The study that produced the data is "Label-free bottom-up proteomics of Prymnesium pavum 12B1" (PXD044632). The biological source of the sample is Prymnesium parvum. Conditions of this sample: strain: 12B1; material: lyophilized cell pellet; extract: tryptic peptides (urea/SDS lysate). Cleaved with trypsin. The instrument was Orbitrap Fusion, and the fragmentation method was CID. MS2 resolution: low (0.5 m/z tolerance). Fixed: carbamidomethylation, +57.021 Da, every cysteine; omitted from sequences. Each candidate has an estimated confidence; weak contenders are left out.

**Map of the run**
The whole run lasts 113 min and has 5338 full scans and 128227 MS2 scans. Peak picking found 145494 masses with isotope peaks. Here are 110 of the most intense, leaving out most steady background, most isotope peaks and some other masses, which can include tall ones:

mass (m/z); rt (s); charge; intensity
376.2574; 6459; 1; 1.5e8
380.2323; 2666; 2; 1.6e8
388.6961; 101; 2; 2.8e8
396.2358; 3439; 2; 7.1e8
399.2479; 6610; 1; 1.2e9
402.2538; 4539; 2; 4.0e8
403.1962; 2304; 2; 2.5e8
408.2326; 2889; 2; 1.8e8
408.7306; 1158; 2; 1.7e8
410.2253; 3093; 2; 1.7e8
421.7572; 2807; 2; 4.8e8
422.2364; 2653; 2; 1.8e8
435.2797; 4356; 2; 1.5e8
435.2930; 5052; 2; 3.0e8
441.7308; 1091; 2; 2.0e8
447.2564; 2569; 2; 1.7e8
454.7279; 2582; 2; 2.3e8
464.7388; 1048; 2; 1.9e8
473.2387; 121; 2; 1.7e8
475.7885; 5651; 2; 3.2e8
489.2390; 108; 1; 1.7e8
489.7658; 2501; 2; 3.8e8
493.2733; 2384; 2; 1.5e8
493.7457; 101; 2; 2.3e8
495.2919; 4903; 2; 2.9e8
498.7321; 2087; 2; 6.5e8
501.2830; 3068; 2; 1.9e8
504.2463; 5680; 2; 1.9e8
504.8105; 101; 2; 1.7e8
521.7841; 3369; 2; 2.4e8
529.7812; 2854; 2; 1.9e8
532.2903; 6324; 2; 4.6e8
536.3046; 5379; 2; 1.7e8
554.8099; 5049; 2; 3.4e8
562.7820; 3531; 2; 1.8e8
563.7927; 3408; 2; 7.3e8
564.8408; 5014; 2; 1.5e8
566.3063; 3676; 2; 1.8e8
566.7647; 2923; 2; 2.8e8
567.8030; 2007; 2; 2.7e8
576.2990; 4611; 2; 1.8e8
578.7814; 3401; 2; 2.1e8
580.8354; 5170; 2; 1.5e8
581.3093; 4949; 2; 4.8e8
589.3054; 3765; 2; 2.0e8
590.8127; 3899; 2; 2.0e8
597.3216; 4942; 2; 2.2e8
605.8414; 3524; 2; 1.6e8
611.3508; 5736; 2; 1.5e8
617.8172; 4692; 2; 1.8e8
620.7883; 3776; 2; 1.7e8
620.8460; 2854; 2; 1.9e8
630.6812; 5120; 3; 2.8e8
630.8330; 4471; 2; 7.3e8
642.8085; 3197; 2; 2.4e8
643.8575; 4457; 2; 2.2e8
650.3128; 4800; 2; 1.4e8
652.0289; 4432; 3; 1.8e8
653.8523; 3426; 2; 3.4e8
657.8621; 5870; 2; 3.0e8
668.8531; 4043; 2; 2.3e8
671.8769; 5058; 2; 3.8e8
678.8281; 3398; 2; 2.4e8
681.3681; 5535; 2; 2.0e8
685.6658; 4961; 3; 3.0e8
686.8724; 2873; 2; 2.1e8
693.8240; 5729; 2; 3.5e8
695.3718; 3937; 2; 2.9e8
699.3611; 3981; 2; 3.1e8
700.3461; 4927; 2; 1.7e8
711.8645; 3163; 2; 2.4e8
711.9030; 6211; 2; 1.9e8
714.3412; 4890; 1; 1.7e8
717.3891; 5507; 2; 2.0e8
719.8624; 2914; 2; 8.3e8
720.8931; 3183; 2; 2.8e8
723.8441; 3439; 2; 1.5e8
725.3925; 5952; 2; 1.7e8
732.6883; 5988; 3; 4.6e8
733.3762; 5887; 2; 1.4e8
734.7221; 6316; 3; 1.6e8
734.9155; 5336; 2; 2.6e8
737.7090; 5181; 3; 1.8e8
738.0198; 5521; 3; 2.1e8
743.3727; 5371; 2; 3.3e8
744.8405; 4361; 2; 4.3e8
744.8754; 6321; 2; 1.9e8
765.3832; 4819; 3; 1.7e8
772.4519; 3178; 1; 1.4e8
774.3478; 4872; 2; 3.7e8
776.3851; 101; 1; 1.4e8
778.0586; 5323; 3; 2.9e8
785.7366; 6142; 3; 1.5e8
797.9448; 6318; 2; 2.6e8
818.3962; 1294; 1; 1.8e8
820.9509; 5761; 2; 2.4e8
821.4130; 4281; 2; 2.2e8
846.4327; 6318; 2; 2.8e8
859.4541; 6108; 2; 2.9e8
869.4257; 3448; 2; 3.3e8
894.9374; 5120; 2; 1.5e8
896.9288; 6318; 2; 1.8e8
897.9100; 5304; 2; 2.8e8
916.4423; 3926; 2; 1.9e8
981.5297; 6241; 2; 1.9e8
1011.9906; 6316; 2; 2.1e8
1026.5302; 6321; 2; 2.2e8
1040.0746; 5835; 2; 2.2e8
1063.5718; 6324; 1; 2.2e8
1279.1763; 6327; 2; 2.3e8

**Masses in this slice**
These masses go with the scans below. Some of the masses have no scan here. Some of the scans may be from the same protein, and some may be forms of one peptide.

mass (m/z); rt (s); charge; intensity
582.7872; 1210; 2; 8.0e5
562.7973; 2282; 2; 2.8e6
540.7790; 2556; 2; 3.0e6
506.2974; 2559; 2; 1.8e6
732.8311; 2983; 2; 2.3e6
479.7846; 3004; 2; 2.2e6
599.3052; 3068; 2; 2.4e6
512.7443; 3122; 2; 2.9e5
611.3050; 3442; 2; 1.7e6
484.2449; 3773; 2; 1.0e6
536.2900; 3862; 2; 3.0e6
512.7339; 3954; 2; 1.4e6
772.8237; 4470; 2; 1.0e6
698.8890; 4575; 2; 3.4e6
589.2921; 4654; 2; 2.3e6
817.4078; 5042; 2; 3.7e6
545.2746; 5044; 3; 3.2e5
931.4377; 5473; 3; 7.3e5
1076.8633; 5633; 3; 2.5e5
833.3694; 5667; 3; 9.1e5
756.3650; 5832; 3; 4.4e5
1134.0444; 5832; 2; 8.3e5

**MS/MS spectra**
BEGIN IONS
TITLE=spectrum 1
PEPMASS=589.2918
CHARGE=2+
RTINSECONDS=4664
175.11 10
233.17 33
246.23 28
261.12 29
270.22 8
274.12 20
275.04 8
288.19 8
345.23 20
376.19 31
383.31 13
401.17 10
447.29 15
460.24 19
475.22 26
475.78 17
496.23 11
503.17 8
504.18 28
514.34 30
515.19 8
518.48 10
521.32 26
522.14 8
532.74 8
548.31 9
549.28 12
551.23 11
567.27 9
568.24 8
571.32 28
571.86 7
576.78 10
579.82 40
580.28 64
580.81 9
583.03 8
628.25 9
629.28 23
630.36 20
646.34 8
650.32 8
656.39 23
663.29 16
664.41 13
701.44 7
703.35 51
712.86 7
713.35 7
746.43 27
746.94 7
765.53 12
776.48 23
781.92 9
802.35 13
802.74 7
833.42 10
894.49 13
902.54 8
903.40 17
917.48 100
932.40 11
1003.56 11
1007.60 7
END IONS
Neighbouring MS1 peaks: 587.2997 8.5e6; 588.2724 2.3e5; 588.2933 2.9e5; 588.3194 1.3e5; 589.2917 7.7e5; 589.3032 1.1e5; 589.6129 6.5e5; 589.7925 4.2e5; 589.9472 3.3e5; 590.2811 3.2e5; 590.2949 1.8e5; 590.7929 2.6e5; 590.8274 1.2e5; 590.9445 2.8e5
Peak assignments:
ion	m/z
y1+ +R	175.11
y2+ +L	288.19
y3+ +G	345.23
y4+ +D	460.24
y6+ +NE	703.35
y7+ +V	802.35
y8+ +D	917.48
y9++ +F	532.74
b2+ +LF	261.12
b3+ +D	376.19
b4+ +V	475.22
b7+ +NED	833.42
b9+ +GL	1003.56
y2-H2O+	270.22
b6-NH3+	701.44
a2+	233.17
a4+	447.29
b5-H2O+ or y5-H2O+	571.32
p-H2O++	580.28
Putative IDs: {"LFDVNEDGLR": 0.99}
From: SnoaL-like domain-containing protein (AB1Y20_008297, A0AB34ITS8)

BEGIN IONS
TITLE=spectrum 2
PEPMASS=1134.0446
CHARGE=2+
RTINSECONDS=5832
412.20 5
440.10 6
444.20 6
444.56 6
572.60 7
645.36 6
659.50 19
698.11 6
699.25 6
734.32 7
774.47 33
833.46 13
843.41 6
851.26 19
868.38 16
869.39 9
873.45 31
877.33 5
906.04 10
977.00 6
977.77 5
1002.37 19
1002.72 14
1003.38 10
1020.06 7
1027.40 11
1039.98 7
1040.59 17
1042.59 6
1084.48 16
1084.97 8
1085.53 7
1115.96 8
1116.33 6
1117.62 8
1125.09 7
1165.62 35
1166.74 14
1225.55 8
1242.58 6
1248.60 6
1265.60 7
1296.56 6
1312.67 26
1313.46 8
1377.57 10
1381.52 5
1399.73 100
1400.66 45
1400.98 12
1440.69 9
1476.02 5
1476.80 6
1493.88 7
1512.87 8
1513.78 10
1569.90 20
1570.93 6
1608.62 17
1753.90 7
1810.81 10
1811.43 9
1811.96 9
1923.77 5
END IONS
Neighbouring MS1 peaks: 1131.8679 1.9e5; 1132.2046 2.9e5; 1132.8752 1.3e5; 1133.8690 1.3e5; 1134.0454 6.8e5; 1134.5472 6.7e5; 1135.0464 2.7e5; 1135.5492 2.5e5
Peak assignments:
ion	m/z
y4+	444.20
y5+ +Q	572.60
y6+ +S	659.50
y7+ +D	774.47
y8+ +V	873.45
y9+ +E	1002.37
y10+ +Y	1165.62
y11+ +F	1312.67
y12+ +S	1399.73
y13+ +I	1512.87
y14+ +G	1569.90
y16+ +PS	1753.90
y17+ +G	1810.81
y17++	906.04
y20++ +GAD	1027.40
b10+	868.38
b13+ +SFY	1265.60
b15+ +EV	1493.88
b16+ +D	1608.62
b5-NH3+	440.10
b10-NH3+	851.26
b13-NH3+	1248.60
b14-NH3+	1377.57
b15-NH3+	1476.80
b12-H2O+ or y21++	1084.48
p-H2O++	1125.09
b10+ isotope	869.39
y10+ isotope	1166.74
y12+ isotope	1400.66
y14+ isotope	1570.93
Putative IDs: {"VNGADGPSGISFYEVDSQGLVR": 0.99}
From: SnoaL-like domain-containing protein (AB1Y20_008297, A0AB34ITS8)

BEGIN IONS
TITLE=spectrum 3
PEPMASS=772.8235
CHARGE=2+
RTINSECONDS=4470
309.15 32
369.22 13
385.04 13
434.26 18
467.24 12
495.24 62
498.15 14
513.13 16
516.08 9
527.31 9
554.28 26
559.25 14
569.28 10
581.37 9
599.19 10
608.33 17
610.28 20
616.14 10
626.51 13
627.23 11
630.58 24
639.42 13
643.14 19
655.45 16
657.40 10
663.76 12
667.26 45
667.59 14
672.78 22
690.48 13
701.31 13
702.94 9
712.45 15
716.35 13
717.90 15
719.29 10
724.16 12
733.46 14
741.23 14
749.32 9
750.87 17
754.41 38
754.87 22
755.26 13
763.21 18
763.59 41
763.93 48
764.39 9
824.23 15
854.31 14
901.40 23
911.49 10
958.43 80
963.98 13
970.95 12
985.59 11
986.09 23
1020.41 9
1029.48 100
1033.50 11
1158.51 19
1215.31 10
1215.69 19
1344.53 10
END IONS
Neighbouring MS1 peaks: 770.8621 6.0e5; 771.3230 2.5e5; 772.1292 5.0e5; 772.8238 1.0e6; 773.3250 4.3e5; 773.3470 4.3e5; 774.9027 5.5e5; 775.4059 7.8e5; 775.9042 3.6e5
Peak assignments:
ion	m/z
y3+ +TWK	434.26
y4+ +F	581.37
y5+ +C	741.23
y6+ +C	901.40
y7+ +G	958.43
y8+ +A	1029.48
y9+ +E	1158.51
y10++ +G	608.33
y11+ +E	1344.53
y11++	672.78
y12++ +S	716.35
b4-H2O+	369.22
b6-H2O+	569.28
p-H2O++	763.93
Putative IDs: {"ISEGEAGCCFTWK": 0.99}
From: SnoaL-like domain-containing protein (AB1Y20_008297, A0AB34ITS8)

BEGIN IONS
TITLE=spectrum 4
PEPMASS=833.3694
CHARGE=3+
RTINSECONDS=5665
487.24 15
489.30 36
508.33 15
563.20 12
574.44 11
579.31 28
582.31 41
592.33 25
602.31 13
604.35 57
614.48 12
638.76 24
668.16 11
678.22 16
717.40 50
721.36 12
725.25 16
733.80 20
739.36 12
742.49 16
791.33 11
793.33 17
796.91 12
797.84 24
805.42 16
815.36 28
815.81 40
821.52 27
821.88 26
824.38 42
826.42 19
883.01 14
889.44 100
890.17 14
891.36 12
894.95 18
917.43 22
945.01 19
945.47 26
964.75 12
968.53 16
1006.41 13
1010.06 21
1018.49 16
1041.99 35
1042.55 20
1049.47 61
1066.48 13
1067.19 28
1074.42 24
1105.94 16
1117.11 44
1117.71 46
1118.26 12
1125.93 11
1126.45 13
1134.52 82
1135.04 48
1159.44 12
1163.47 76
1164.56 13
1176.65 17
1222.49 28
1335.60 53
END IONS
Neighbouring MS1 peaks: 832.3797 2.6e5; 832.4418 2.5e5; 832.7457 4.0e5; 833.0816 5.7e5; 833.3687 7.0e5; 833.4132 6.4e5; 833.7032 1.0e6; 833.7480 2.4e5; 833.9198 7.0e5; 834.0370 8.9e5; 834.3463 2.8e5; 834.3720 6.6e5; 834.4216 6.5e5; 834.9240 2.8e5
Peak assignments:
ion	m/z
y4+	489.30
y5+ +D	604.35
y6+ +I	717.40
y8+ +GD	889.44
y9+ +C	1049.47
y10+ +N	1163.47
y10++	582.31
y11++ +I	638.76
y16++	968.53
y17++ +F	1041.99
y19++ +GQ	1134.52
b5+	563.20
b6+ +D	678.22
b7+ +D	793.33
b10+ +KDW	1222.49
b11+ +I	1335.60
b12++ +N	725.25
b13++ +C	805.42
y7-NH3+	815.36
b19++ or y18++	1105.94
y10+ isotope	1164.56
Putative IDs: {"MVGQFDDKDWINCGDIDNSIR": 0.99}
From: Uncharacterized protein (AB1Y20_021040, A0AB34JIJ0)

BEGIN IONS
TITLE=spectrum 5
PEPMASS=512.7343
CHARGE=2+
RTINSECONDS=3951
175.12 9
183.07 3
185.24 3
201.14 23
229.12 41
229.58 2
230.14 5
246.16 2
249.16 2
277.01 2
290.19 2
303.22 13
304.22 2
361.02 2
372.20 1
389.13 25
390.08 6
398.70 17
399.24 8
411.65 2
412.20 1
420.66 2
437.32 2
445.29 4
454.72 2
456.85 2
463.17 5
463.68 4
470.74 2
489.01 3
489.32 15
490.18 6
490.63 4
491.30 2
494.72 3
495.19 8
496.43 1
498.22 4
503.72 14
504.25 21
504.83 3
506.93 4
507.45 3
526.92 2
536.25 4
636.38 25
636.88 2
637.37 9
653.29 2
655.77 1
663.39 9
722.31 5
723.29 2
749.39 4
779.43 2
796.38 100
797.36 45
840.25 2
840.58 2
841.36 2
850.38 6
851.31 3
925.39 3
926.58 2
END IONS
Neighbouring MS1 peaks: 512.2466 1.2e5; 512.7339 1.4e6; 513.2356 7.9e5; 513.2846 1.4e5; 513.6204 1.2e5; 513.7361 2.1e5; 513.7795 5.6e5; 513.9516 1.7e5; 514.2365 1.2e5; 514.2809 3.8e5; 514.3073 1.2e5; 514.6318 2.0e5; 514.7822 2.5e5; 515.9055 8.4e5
Peak assignments:
ion	m/z
y1+ +R	175.12
y2+ +Q	303.22
y3+ +W	489.32
y4+ +F	636.38
y5+ +C	796.38
y5++	398.70
y6+ +E	925.39
b2+ +VE	229.12
b3+ +C	389.13
b4+ +F	536.25
b5+ +W	722.31
b6+ +Q	850.38
y5-NH3+	779.43
a2+	201.14
p-H2O++	503.72
b3+ isotope	390.08
y3+ isotope	490.18
b5+ isotope	723.29
y5+ isotope	797.36
b6+ isotope	851.31
y6+ isotope	926.58
Putative IDs: {"VECFWQR": 0.99}
From: Uncharacterized protein (AB1Y20_021040, A0AB34JIJ0)

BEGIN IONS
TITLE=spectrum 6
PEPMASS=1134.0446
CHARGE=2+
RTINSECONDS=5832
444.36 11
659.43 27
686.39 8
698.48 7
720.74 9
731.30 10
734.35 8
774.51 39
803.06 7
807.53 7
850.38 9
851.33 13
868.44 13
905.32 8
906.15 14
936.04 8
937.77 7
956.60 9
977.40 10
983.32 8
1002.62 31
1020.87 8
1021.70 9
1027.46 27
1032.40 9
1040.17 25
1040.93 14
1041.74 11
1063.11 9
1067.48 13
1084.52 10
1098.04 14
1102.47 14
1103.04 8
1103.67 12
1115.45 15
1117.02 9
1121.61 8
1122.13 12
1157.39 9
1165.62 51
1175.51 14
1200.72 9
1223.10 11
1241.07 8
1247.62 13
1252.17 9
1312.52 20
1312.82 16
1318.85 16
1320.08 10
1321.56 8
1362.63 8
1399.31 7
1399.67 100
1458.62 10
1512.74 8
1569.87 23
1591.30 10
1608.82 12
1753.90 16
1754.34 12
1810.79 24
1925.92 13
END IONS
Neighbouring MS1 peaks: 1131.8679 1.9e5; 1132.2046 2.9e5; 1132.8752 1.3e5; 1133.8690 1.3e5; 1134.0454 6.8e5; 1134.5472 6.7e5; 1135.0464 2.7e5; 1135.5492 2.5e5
The same precursor as scan 2 and at about the same time. Recurring here: scan 2's y11+, y12+, y13+, y14+, y16+, y17+, y17++ and y20++.
Peak assignments:
ion	m/z
y4+	444.36
y6+ +SQ	659.43
y7+ +D	774.51
y9+ +EV	1002.62
y10+ +Y	1165.62
y11+ +F	1312.52
y12+ +S	1399.67
y13+ +I	1512.74
y14+ +G	1569.87
y16+ +PS	1753.90
y17+ +G	1810.79
y17++	906.15
y18+ +D	1925.92
y20++ +GA	1027.46
b8+	698.48
b10+ +GI	868.44
b12+ +SF	1102.47
b16+	1608.82
b10-H2O+	850.38
b10-NH3+	851.33
b13-H2O+	1247.62
b12-H2O+ or y21++	1084.52
Putative IDs: {"VNGADGPSGISFYEVDSQGLVR": 0.99}
From: SnoaL-like domain-containing protein (AB1Y20_008297, A0AB34ITS8)

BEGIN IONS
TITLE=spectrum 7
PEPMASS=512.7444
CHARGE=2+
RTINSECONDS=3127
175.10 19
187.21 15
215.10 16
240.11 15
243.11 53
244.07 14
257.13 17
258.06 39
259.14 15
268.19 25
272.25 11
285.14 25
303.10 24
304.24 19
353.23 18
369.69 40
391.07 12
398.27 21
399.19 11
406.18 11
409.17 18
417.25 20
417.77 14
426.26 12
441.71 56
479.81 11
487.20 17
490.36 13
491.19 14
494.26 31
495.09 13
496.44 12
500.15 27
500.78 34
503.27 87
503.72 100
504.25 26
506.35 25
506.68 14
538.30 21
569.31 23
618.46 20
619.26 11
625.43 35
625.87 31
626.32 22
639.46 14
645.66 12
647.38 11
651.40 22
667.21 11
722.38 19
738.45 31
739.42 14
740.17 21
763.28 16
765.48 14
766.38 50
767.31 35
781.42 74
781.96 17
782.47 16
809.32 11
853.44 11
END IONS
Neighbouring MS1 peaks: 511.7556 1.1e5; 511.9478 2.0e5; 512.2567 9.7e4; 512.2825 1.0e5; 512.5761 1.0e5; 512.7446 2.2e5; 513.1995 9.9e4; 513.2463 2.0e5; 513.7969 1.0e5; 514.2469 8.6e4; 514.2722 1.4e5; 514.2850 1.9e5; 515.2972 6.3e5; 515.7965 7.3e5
Peak assignments:
ion	m/z
y1+ +R	175.10
y3+ +FS	409.17
y4+ +E	538.30
y5+ +L	651.40
y6+ +A	722.38
y7++ +C	441.71
b3+ +AAC	303.10
b5+ +AL	487.20
b7+ +EF	763.28
b3-H2O+	285.14
p-H2O++	503.72
Putative IDs: {"AACALEFSR": 0.99}
From: Aminotransferase class I/classII large domain-containing protein (AB1Y20_015184, A0AB34JXQ1)

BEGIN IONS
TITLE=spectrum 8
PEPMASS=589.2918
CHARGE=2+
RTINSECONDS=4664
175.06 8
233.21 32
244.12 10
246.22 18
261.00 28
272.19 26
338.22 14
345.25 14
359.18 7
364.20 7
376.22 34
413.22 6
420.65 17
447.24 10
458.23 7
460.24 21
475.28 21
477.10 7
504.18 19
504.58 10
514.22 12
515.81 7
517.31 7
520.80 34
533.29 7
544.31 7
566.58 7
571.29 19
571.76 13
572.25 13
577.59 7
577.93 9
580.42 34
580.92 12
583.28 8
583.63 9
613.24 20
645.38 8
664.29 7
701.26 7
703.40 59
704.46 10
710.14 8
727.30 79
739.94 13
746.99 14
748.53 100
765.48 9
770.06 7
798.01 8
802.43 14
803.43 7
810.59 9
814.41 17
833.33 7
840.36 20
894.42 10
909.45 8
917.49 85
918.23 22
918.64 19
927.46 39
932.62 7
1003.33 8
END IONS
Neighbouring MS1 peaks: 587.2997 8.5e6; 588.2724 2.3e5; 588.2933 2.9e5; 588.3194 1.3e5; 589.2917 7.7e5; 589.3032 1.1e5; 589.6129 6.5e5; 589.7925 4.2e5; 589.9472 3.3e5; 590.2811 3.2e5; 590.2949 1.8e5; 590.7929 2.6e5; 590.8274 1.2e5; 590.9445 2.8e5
Same precursor as scan 1 and at about the same time. The peaks in common include that scan's b4+, b7+, y1+, y3+, y4+, y6+, y7+ and y8+.
Peak assignments:
ion	m/z
y1+ +R	175.06
y3+ +GL	345.25
y4+ +D	460.24
y6+ +NE	703.40
y7+ +V	802.43
y8+ +D	917.49
b3+ +LFD	376.22
b4+ +V	475.28
b7+ +NED	833.33
b3-NH3+	359.18
b4-NH3+	458.23
b6-NH3+	701.26
a2+	233.21
a4+	447.24
b5-H2O+ or y5-H2O+	571.29
p-H2O++	580.42
y6+ isotope	704.46
y7+ isotope	803.43
Putative IDs: {"LFDVNEDGLR": 0.99}
From: SnoaL-like domain-containing protein (AB1Y20_008297, A0AB34ITS8)

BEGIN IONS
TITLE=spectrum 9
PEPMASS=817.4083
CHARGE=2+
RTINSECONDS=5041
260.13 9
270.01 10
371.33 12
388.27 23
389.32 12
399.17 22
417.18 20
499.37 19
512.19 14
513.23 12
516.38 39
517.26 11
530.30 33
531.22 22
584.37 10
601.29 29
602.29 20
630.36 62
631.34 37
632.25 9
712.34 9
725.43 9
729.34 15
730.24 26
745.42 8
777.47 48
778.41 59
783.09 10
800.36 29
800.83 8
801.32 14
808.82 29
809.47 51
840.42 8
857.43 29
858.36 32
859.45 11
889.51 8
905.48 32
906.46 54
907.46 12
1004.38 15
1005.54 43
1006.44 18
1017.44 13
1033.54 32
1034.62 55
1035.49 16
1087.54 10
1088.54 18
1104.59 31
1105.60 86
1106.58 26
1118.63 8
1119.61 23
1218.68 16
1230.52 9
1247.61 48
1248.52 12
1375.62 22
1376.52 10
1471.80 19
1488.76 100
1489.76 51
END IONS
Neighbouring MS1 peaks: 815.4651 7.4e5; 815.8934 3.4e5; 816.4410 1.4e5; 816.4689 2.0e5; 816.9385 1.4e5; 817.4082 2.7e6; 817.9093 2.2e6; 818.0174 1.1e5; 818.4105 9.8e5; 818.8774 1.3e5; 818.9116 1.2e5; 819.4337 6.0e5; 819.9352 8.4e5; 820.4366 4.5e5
Peak assignments:
ion	m/z
y3+ +QIK	388.27
y4+ +Q	516.38
y5+ +N	630.36
y6+ +F	777.47
y7+ +Q	905.48
y8+ +Q	1033.54
y9+ +A	1104.59
b4+	417.18
b5+ +I	530.30
b6+ +A	601.29
b7+ +Q	729.34
b8+ +Q	857.43
b9+ +F	1004.38
b10+ +N	1118.63
y3-NH3+	371.33
y4-NH3+	499.37
y9-NH3+	1087.54
b4-H2O+	399.17
b5-H2O+	512.19
b7-NH3+	712.34
b8-NH3+	840.42
a3+ or y2+	260.13
y4+ isotope	517.26
Putative IDs: {"DATEIAQQFNQQIK": 0.99}
From: Methenyltetrahydrofolate cyclohydrolase (AB1Y20_004693, A0AB34IZI8)

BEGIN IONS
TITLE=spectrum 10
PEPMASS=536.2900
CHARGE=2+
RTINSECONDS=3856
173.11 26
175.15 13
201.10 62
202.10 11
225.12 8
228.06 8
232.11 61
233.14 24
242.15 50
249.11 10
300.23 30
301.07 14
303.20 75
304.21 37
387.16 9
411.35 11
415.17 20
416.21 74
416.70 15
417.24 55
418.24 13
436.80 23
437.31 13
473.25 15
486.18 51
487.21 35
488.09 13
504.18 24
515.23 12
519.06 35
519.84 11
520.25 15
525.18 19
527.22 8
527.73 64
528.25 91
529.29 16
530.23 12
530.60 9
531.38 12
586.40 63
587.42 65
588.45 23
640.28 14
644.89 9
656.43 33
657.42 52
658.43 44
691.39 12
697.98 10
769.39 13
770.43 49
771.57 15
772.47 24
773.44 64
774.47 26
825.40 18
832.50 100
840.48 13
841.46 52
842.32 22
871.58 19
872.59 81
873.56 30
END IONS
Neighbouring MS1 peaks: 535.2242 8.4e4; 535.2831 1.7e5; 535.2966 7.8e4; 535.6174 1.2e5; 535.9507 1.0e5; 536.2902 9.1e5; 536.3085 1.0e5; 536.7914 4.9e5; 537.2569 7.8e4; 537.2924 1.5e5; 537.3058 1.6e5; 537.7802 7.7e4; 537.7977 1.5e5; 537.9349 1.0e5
Peak assignments:
ion	m/z
y1+ +R	175.15
y2+ +G	232.11
y3+ +A	303.20
y4+ +L	416.21
y6+ +GL	586.40
y7+ +A	657.42
y8+ +D	772.47
y9+ +V	871.58
b2+ +AE	201.10
b3+ +V	300.23
b4+ +D	415.17
b5+ +A	486.18
b7+ +GL	656.43
b8+ +L	769.39
b9+ +A	840.48
b6-H2O+	525.18
a2+	173.11
a4+	387.16
a6+	515.23
p-H2O++	527.22
Putative IDs: {"AEVDAGLLAGR": 0.99}
From: Methenyltetrahydrofolate cyclohydrolase (AB1Y20_004693, A0AB34IZI8)

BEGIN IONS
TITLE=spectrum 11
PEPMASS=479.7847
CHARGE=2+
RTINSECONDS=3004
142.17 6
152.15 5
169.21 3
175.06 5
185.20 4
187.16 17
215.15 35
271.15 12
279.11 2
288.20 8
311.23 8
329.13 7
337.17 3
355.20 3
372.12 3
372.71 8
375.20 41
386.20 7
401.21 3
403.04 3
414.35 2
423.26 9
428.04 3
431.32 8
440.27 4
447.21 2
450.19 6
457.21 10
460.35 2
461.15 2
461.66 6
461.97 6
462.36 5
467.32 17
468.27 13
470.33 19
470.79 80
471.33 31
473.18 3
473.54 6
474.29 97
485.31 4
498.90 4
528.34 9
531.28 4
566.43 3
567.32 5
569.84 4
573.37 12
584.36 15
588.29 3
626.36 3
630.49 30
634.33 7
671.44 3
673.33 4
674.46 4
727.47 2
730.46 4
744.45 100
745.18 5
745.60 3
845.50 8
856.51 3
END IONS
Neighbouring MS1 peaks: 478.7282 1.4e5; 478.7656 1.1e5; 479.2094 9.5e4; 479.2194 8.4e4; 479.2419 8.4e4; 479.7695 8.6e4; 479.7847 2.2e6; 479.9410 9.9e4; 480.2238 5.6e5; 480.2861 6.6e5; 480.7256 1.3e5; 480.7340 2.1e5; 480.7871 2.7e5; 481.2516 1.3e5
Peak assignments:
ion	m/z
y1+ +R	175.06
y2+ +L	288.20
y3+ +S	375.20
y4+ +V	474.29
y5+ +V	573.37
y6+ +G	630.49
y7+ +N	744.45
y7++	372.71
y8+ +T	845.50
y8++	423.26
b2+ +LT	215.15
b3+ +N	329.13
b4+ +G	386.20
b5+ +V	485.31
b6+ +V	584.36
b7+ +S	671.44
y2-NH3+	271.15
y7-NH3+	727.47
b3-H2O+	311.23
b5-H2O+	467.32
b6-H2O+	566.43
b6-NH3+	567.32
a2+	187.16
y4-NH3+ or a5+	457.21
p-H2O++	470.79
Putative IDs: {"LTNGVVSLR": 0.99}
From: Uncharacterized protein (AB1Y20_021040, A0AB34JIJ0)

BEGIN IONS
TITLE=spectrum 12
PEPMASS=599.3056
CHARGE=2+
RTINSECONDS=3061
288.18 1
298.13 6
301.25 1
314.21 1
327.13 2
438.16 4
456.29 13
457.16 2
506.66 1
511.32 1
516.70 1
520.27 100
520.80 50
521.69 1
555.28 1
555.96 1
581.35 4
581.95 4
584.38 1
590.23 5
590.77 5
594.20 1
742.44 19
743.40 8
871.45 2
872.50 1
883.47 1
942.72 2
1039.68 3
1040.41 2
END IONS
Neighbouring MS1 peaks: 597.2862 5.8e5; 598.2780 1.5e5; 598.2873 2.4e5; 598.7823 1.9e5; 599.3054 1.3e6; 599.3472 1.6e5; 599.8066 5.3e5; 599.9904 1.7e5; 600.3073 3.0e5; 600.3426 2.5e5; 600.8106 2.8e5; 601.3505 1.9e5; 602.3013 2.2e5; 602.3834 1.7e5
Peak assignments:
ion	m/z
y6+	742.44
y7+ +E	871.45
y9+ +PA	1039.68
y9++	520.27
b4+	327.13
b5+ +E	456.29
b5-H2O+	438.16
p-H2O++	590.23
b5+ isotope	457.16
y6+ isotope	743.40
y7+ isotope	872.50
Putative IDs: {"SAPAEPEEVLR": 0.99}
From: SnoaL-like domain-containing protein (AB1Y20_008297, A0AB34ITS8)

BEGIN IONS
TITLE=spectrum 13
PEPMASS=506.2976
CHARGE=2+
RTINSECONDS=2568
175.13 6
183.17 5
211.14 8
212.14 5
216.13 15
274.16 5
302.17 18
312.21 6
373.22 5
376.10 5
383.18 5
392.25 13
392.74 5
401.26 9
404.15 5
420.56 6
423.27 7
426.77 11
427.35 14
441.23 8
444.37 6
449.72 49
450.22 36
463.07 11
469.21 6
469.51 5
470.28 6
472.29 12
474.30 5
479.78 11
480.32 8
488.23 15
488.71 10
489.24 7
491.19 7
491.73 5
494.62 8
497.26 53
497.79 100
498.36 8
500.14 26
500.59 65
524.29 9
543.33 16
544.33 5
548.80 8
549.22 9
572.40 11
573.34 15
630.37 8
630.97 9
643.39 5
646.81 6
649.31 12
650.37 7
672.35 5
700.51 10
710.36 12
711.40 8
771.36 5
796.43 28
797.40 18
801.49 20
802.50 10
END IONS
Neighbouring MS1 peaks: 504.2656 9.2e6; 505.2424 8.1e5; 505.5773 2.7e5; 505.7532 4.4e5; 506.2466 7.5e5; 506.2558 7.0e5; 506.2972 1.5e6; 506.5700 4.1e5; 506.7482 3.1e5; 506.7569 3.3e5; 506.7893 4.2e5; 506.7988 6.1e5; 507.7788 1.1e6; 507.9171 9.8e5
Peak assignments:
ion	m/z
y1+ +R	175.13
y2+ +V	274.16
y3+ +V	373.22
y4+ +A	444.37
y5+ +Q	572.40
y6+ +A	643.39
y7+ +G	700.51
y8+ +T	801.49
y8++	401.26
y9++ +P	449.72
b2+ +LP	211.14
b3+ +T	312.21
y4-NH3+	427.35
a2+	183.17
p-H2O++	497.79
y8+ isotope	802.50
Putative IDs: {"LPTGAQAVVR": 0.99}
From: SnoaL-like domain-containing protein (AB1Y20_008297, A0AB34ITS8)

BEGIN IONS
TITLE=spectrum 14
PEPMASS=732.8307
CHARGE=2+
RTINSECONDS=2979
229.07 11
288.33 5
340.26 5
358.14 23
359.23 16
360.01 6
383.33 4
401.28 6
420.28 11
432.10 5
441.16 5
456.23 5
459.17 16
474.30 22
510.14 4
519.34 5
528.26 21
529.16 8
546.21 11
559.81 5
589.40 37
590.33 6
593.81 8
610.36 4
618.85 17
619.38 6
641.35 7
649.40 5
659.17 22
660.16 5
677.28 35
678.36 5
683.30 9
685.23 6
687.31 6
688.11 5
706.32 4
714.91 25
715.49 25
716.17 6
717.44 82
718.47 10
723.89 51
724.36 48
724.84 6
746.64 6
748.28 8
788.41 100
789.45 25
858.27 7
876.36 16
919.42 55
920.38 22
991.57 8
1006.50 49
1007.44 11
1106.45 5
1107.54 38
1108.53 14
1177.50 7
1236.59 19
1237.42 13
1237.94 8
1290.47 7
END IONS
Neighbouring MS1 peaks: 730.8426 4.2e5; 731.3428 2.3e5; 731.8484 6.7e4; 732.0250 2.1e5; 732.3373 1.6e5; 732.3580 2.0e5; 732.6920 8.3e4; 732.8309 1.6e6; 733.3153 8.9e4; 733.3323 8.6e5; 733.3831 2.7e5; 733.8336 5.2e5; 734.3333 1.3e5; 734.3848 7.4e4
Peak assignments:
ion	m/z
y2+ +LR	288.33
y3+ +A	359.23
y4+ +D	474.30
y5+ +D	589.40
y6+ +Q	717.44
y7+ +A	788.41
y8+ +M	919.42
y9+ +S	1006.50
y10+ +T	1107.54
y11+ +E	1236.59
y11++	618.85
y12++ +E	683.30
b2+ +VE	229.07
b3+ +E	358.14
b4+ +T	459.17
b5+ +S	546.21
b6+ +M	677.28
b7+ +A	748.28
b8+ +Q	876.36
b9+ +D	991.57
b10+ +D	1106.45
b11+ +A	1177.50
b12+ +L	1290.47
y4-H2O+	456.23
b3-H2O+	340.26
b4-H2O+	441.16
b5-H2O+	528.26
a6+	649.40
p-H2O++	723.89
b5-H2O+ isotope	529.16
y5+ isotope	590.33
b6+ isotope	678.36
y6+ isotope	718.47
y7+ isotope	789.45
y8+ isotope	920.38
y9+ isotope	1007.44
y10+ isotope	1108.53
y11+ isotope	1237.42
Putative IDs: {"VEETSMAQDDALR": 0.99}
From: Methenyltetrahydrofolate cyclohydrolase (AB1Y20_004693, A0AB34IZI8)

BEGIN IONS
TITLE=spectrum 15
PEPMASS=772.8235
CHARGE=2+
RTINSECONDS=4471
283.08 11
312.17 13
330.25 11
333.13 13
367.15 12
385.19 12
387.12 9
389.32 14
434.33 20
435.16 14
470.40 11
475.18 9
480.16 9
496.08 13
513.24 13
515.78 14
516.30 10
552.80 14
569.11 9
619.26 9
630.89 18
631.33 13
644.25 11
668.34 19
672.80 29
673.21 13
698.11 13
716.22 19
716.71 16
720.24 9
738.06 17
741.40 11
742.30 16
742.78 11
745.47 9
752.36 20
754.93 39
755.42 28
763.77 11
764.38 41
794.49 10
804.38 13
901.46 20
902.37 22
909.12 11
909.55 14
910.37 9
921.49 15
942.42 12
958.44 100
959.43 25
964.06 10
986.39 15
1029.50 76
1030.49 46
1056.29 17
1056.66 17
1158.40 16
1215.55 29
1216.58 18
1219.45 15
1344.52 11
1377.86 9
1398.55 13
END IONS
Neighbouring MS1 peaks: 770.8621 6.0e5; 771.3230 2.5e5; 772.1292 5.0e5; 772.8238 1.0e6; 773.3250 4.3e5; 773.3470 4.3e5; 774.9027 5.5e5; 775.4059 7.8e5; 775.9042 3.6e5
The same precursor as scan 3 and at about the same time. Shared peaks include that scan's y3+, y5+, y6+, y7+, y8+, y9+, y11+ and y11++.
Peak assignments:
ion	m/z
y2+ +WK	333.13
y3+ +T	434.33
y5+ +CF	741.40
y6+ +C	901.46
y7+ +G	958.44
y8+ +A	1029.50
y9+ +E	1158.40
y10+ +G	1215.55
y11+ +E	1344.52
y11++	672.80
b3+ +ISE	330.25
b4+ +G	387.12
b5+ +E	516.30
b7+ +AG	644.25
b8+ +C	804.38
b12+	1398.55
b3-H2O+	312.17
p-H2O++	763.77
y7+ isotope	959.43
y8+ isotope	1030.49
y10+ isotope	1216.58
Putative IDs: {"ISEGEAGCCFTWK": 0.99}
From: SnoaL-like domain-containing protein (AB1Y20_008297, A0AB34ITS8)

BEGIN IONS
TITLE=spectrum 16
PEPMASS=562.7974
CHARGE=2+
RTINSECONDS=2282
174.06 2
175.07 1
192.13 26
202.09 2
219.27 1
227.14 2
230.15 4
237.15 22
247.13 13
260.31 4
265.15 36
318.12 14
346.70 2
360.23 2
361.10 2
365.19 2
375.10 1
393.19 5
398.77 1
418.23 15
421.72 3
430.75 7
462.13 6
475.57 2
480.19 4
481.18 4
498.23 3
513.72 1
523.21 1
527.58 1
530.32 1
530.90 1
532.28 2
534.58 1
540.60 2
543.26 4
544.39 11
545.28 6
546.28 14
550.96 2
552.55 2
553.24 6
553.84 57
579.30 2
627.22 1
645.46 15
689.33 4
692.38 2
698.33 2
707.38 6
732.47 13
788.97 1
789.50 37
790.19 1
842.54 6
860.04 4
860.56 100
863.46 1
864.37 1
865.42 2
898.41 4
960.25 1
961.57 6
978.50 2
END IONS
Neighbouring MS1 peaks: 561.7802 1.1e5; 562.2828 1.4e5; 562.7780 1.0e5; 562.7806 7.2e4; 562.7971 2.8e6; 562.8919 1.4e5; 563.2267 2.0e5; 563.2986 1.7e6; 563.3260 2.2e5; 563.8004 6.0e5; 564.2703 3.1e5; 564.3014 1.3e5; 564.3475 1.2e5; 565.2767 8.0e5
Peak assignments:
ion	m/z
y2+ +IK	260.31
y4+ +GT	418.23
y5+ +Q	546.28
y6+ +V	645.46
y7+ +S	732.47
y8+ +G	789.50
y9+ +A	860.56
y9++	430.75
b2+ +YT	265.15
b4+ +AG	393.19
b5+ +S	480.19
b6+ +V	579.30
b7+ +Q	707.38
b9+ +GT	865.42
b10+ +I	978.50
y9-H2O+	842.54
b2-H2O+	247.13
b3-H2O+	318.12
b7-H2O+	689.33
a2+	237.15
p-H2O++	553.84
Putative IDs: {"YTAGSVQGTIK": 0.99}
From: Methenyltetrahydrofolate cyclohydrolase (AB1Y20_004693, A0AB34IZI8)

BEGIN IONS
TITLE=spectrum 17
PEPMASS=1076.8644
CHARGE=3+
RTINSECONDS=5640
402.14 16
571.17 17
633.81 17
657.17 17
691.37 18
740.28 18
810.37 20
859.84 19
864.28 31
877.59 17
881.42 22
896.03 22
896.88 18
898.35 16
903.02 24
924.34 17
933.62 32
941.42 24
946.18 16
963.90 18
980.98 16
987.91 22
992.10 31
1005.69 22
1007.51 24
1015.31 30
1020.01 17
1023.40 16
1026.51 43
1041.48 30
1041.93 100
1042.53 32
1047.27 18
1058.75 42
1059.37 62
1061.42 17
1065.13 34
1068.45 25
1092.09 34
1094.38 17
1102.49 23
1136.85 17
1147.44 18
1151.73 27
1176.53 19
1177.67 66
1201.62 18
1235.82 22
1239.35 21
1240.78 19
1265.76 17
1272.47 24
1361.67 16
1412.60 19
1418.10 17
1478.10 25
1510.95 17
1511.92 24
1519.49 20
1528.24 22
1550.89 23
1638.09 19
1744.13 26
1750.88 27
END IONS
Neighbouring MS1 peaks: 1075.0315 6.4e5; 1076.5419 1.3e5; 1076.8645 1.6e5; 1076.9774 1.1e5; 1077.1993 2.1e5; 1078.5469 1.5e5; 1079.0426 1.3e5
Peak assignments:
ion	m/z
y7+	877.59
y8+ +Q	1005.69
y10+ +TA	1177.67
y16++	859.84
b9+	1041.93
b14+	1511.92
b20++	1026.51
b23++ +TAQ	1176.53
b24++ +Q	1240.78
b29++	1528.24
Putative IDs: {"TIYHLEVGQPQSSAPTAALSTAQQQMLSDR": 0.90}
From: Aminotransferase class I/classII large domain-containing protein (AB1Y20_015184, A0AB34JXQ1)

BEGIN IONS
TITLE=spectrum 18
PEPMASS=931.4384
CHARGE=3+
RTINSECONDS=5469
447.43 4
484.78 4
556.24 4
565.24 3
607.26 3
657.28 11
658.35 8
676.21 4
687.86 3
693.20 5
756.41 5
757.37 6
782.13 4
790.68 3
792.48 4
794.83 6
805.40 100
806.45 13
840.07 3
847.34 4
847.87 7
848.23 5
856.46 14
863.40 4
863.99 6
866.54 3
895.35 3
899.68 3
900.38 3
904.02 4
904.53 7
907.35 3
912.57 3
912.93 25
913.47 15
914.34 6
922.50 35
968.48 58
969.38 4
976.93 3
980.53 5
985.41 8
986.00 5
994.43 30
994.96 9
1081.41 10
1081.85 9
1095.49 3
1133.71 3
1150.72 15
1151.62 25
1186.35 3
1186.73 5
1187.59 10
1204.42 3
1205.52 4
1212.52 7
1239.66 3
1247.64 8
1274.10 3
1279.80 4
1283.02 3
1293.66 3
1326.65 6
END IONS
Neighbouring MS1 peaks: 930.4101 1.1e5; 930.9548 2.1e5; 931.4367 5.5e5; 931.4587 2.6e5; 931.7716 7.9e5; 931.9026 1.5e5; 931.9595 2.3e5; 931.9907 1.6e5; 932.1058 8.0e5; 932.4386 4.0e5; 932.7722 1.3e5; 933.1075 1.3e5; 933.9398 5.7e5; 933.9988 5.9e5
Peak assignments:
ion	m/z
y5+	607.26
y7+ +PT	805.40
y8+ +Y	968.48
y8++	484.78
y9+ +L	1081.41
y10+ +M	1212.52
y11+ +N	1326.65
y22++	1247.64
b5+	556.24
b16++	856.46
b17++ +L	912.93
b18++ +Y	994.43
b9-NH3+	980.53
b10-NH3+	1095.49
b18-H2O++	985.41
y7+ isotope	806.45
y8+ isotope	969.38
Putative IDs: {"QVAPCPTKDDLAGLNMLYPTCSNAR": 0.90}
From: Uncharacterized protein (AB1Y20_021040, A0AB34JIJ0)

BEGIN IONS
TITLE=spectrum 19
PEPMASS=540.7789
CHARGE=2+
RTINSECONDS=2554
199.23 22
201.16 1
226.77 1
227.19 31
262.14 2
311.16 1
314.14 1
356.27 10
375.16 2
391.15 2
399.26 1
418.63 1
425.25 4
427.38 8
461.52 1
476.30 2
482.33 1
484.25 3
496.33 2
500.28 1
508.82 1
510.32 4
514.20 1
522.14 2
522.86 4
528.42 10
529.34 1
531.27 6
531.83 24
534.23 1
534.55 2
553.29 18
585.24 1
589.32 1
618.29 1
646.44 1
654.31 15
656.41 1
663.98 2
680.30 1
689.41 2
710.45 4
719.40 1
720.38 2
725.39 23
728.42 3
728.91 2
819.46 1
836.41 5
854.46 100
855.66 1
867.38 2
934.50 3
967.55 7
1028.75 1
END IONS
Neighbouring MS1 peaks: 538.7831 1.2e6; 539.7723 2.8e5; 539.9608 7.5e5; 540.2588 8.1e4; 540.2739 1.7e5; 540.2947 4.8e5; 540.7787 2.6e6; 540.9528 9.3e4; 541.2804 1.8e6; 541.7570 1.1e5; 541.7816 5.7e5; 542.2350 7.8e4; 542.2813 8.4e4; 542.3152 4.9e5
Peak assignments:
ion	m/z
y2+ +DK	262.14
y3+ +Y	425.25
y4+ +A	496.33
y5+ +G	553.29
y6+ +T	654.31
y7+ +A	725.39
y8+ +E	854.46
y9+ +L	967.55
y9++	484.25
b2+ +IL	227.19
b3+ +E	356.27
b4+ +A	427.38
b5+ +T	528.42
b9+	934.50
y8-H2O+	836.41
b5-H2O+	510.32
a2+	199.23
p-H2O++	531.83
b5+ isotope	529.34
y8+ isotope	855.66
Putative IDs: {"ILEATGAYDK": 0.99}
From: Methenyltetrahydrofolate cyclohydrolase (AB1Y20_004693, A0AB34IZI8)

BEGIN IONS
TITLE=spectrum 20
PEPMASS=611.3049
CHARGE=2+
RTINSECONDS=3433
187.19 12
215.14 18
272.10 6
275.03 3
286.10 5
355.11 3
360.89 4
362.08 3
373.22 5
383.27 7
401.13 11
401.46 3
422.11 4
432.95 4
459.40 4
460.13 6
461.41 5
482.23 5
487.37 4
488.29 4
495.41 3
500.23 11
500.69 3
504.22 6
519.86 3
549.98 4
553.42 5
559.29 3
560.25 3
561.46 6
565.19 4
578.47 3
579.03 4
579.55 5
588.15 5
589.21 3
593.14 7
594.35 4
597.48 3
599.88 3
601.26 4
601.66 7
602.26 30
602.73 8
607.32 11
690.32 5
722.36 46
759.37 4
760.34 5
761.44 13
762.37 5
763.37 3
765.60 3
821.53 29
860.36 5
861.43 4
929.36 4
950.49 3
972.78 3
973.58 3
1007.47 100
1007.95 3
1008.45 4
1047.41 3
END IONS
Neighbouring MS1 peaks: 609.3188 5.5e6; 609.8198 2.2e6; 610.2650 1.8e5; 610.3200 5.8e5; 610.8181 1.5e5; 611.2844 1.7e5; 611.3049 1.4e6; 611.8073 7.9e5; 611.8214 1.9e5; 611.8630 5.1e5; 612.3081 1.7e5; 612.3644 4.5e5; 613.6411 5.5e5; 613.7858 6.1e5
Peak assignments:
ion	m/z
y6+	607.32
y7+ +D	722.36
y8+ +V	821.53
y9+ +E	950.49
y10+ +G	1007.47
b2+ +TL	215.14
b3+ +G	272.10
b4+ +E	401.13
b5+ +V	500.23
b4-H2O+	383.27
b5-H2O+	482.23
b9-H2O+	929.36
a2+	187.19
a4+	373.22
p-H2O++	602.26
Putative IDs: {"TLGEVDGQFGAK": 0.99}
From: Methenyltetrahydrofolate cyclohydrolase (AB1Y20_004693, A0AB34IZI8)

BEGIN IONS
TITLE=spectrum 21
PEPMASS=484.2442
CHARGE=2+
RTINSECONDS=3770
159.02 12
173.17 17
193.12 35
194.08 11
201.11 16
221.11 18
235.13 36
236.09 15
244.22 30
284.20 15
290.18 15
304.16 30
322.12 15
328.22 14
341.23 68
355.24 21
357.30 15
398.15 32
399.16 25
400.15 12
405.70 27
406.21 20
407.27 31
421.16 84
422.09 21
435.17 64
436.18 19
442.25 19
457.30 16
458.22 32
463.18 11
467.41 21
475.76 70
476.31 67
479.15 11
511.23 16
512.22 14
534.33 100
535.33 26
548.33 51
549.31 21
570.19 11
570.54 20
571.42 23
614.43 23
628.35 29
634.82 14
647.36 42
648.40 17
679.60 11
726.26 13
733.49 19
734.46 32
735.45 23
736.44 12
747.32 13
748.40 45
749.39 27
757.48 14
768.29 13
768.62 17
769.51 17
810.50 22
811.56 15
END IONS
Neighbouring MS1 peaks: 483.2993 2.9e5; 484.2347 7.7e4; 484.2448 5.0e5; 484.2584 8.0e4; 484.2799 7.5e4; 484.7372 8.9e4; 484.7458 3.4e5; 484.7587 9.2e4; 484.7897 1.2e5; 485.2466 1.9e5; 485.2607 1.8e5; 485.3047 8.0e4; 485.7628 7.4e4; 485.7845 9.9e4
Peak assignments: no ion series assigned
Putative IDs: unassigned

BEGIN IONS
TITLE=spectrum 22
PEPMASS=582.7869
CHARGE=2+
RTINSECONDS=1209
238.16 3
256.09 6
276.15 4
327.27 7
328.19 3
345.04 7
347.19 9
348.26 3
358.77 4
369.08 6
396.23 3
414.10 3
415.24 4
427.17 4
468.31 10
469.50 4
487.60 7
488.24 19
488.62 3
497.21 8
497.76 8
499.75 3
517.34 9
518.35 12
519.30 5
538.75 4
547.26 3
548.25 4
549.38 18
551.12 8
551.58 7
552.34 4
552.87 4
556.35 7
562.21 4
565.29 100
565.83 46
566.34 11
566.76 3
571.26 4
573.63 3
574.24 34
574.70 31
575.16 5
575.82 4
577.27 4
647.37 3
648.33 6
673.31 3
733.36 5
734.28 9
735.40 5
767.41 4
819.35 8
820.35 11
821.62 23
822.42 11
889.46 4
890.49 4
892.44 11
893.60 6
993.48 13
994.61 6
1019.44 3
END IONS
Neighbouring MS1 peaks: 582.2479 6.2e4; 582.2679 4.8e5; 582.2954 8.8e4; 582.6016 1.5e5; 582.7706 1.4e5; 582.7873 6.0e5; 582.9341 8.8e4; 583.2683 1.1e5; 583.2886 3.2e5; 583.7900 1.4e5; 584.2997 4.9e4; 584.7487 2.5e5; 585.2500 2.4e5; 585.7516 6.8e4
Peak assignments: no ion series assigned
Putative IDs: unassigned

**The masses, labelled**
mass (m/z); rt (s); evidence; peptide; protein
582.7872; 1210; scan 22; unassigned; -
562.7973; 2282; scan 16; YTAGSVQGTIK; Methenyltetrahydrofolate cyclohydrolase (A0AB34IZI8)
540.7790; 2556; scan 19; ILEATGAYDK; Methenyltetrahydrofolate cyclohydrolase (A0AB34IZI8)
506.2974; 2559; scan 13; LPTGAQAVVR; SnoaL-like domain-containing protein (A0AB34ITS8)
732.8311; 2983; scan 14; VEETSMAQDDALR; Methenyltetrahydrofolate cyclohydrolase (A0AB34IZI8)
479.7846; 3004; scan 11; LTNGVVSLR; Uncharacterized protein (A0AB34JIJ0)
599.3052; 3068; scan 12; SAPAEPEEVLR; SnoaL-like domain-containing protein (A0AB34ITS8)
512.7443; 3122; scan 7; AACALEFSR; Aminotransferase class I/classII large domain-containing protein (A0AB34JXQ1)
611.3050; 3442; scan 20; TLGEVDGQFGAK; Methenyltetrahydrofolate cyclohydrolase (A0AB34IZI8)
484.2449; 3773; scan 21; unassigned; -
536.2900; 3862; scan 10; AEVDAGLLAGR; Methenyltetrahydrofolate cyclohydrolase (A0AB34IZI8)
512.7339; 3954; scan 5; VECFWQR; Uncharacterized protein (A0AB34JIJ0)
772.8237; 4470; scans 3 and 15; ISEGEAGCCFTWK; SnoaL-like domain-containing protein (A0AB34ITS8)
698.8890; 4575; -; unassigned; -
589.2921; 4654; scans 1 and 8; LFDVNEDGLR; SnoaL-like domain-containing protein (A0AB34ITS8)
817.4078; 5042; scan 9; DATEIAQQFNQQIK; Methenyltetrahydrofolate cyclohydrolase (A0AB34IZI8)
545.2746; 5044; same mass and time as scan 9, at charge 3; DATEIAQQFNQQIK; Methenyltetrahydrofolate cyclohydrolase (A0AB34IZI8)
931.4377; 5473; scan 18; QVAPCPTKDDLAGLNMLYPTCSNAR; Uncharacterized protein (A0AB34JIJ0)
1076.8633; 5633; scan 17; TIYHLEVGQPQSSAPTAALSTAQQQMLSDR; Aminotransferase class I/classII large domain-containing protein (A0AB34JXQ1)
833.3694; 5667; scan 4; MVGQFDDKDWINCGDIDNSIR; Uncharacterized protein (A0AB34JIJ0)
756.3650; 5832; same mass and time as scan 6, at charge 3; VNGADGPSGISFYEVDSQGLVR; SnoaL-like domain-containing protein (A0AB34ITS8)
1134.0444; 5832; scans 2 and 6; VNGADGPSGISFYEVDSQGLVR; SnoaL-like domain-containing protein (A0AB34ITS8)

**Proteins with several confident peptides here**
- Scans 1, 2, 3, 6, 8, 12, 13 and 15: 5 peptides of SnoaL-like domain-containing protein (AB1Y20_008297, A0AB34ITS8). These scans cover residues 152-161, 414-423, 429-439, 481-493 and 496-517 of its 553 residues.
- Scans 4, 5, 11 and 18: 4 peptides of Uncharacterized protein (AB1Y20_021040, A0AB34JIJ0). These scans cover residues 65-85, 133-139, 193-201 and 390-414 of its 552 residues.
- Scans 7 and 17: 2 peptides of Aminotransferase class I/classII large domain-containing protein (AB1Y20_015184, A0AB34JXQ1). These scans cover residues 35-64 and 225-233 of its 413 residues.
- Scans 9, 10, 14, 16, 19 and 20: 6 peptides of Methenyltetrahydrofolate cyclohydrolase (AB1Y20_004693, A0AB34IZI8). These scans cover residues 5-29, 131-142, 156-165 and 213-236 of its 336 residues.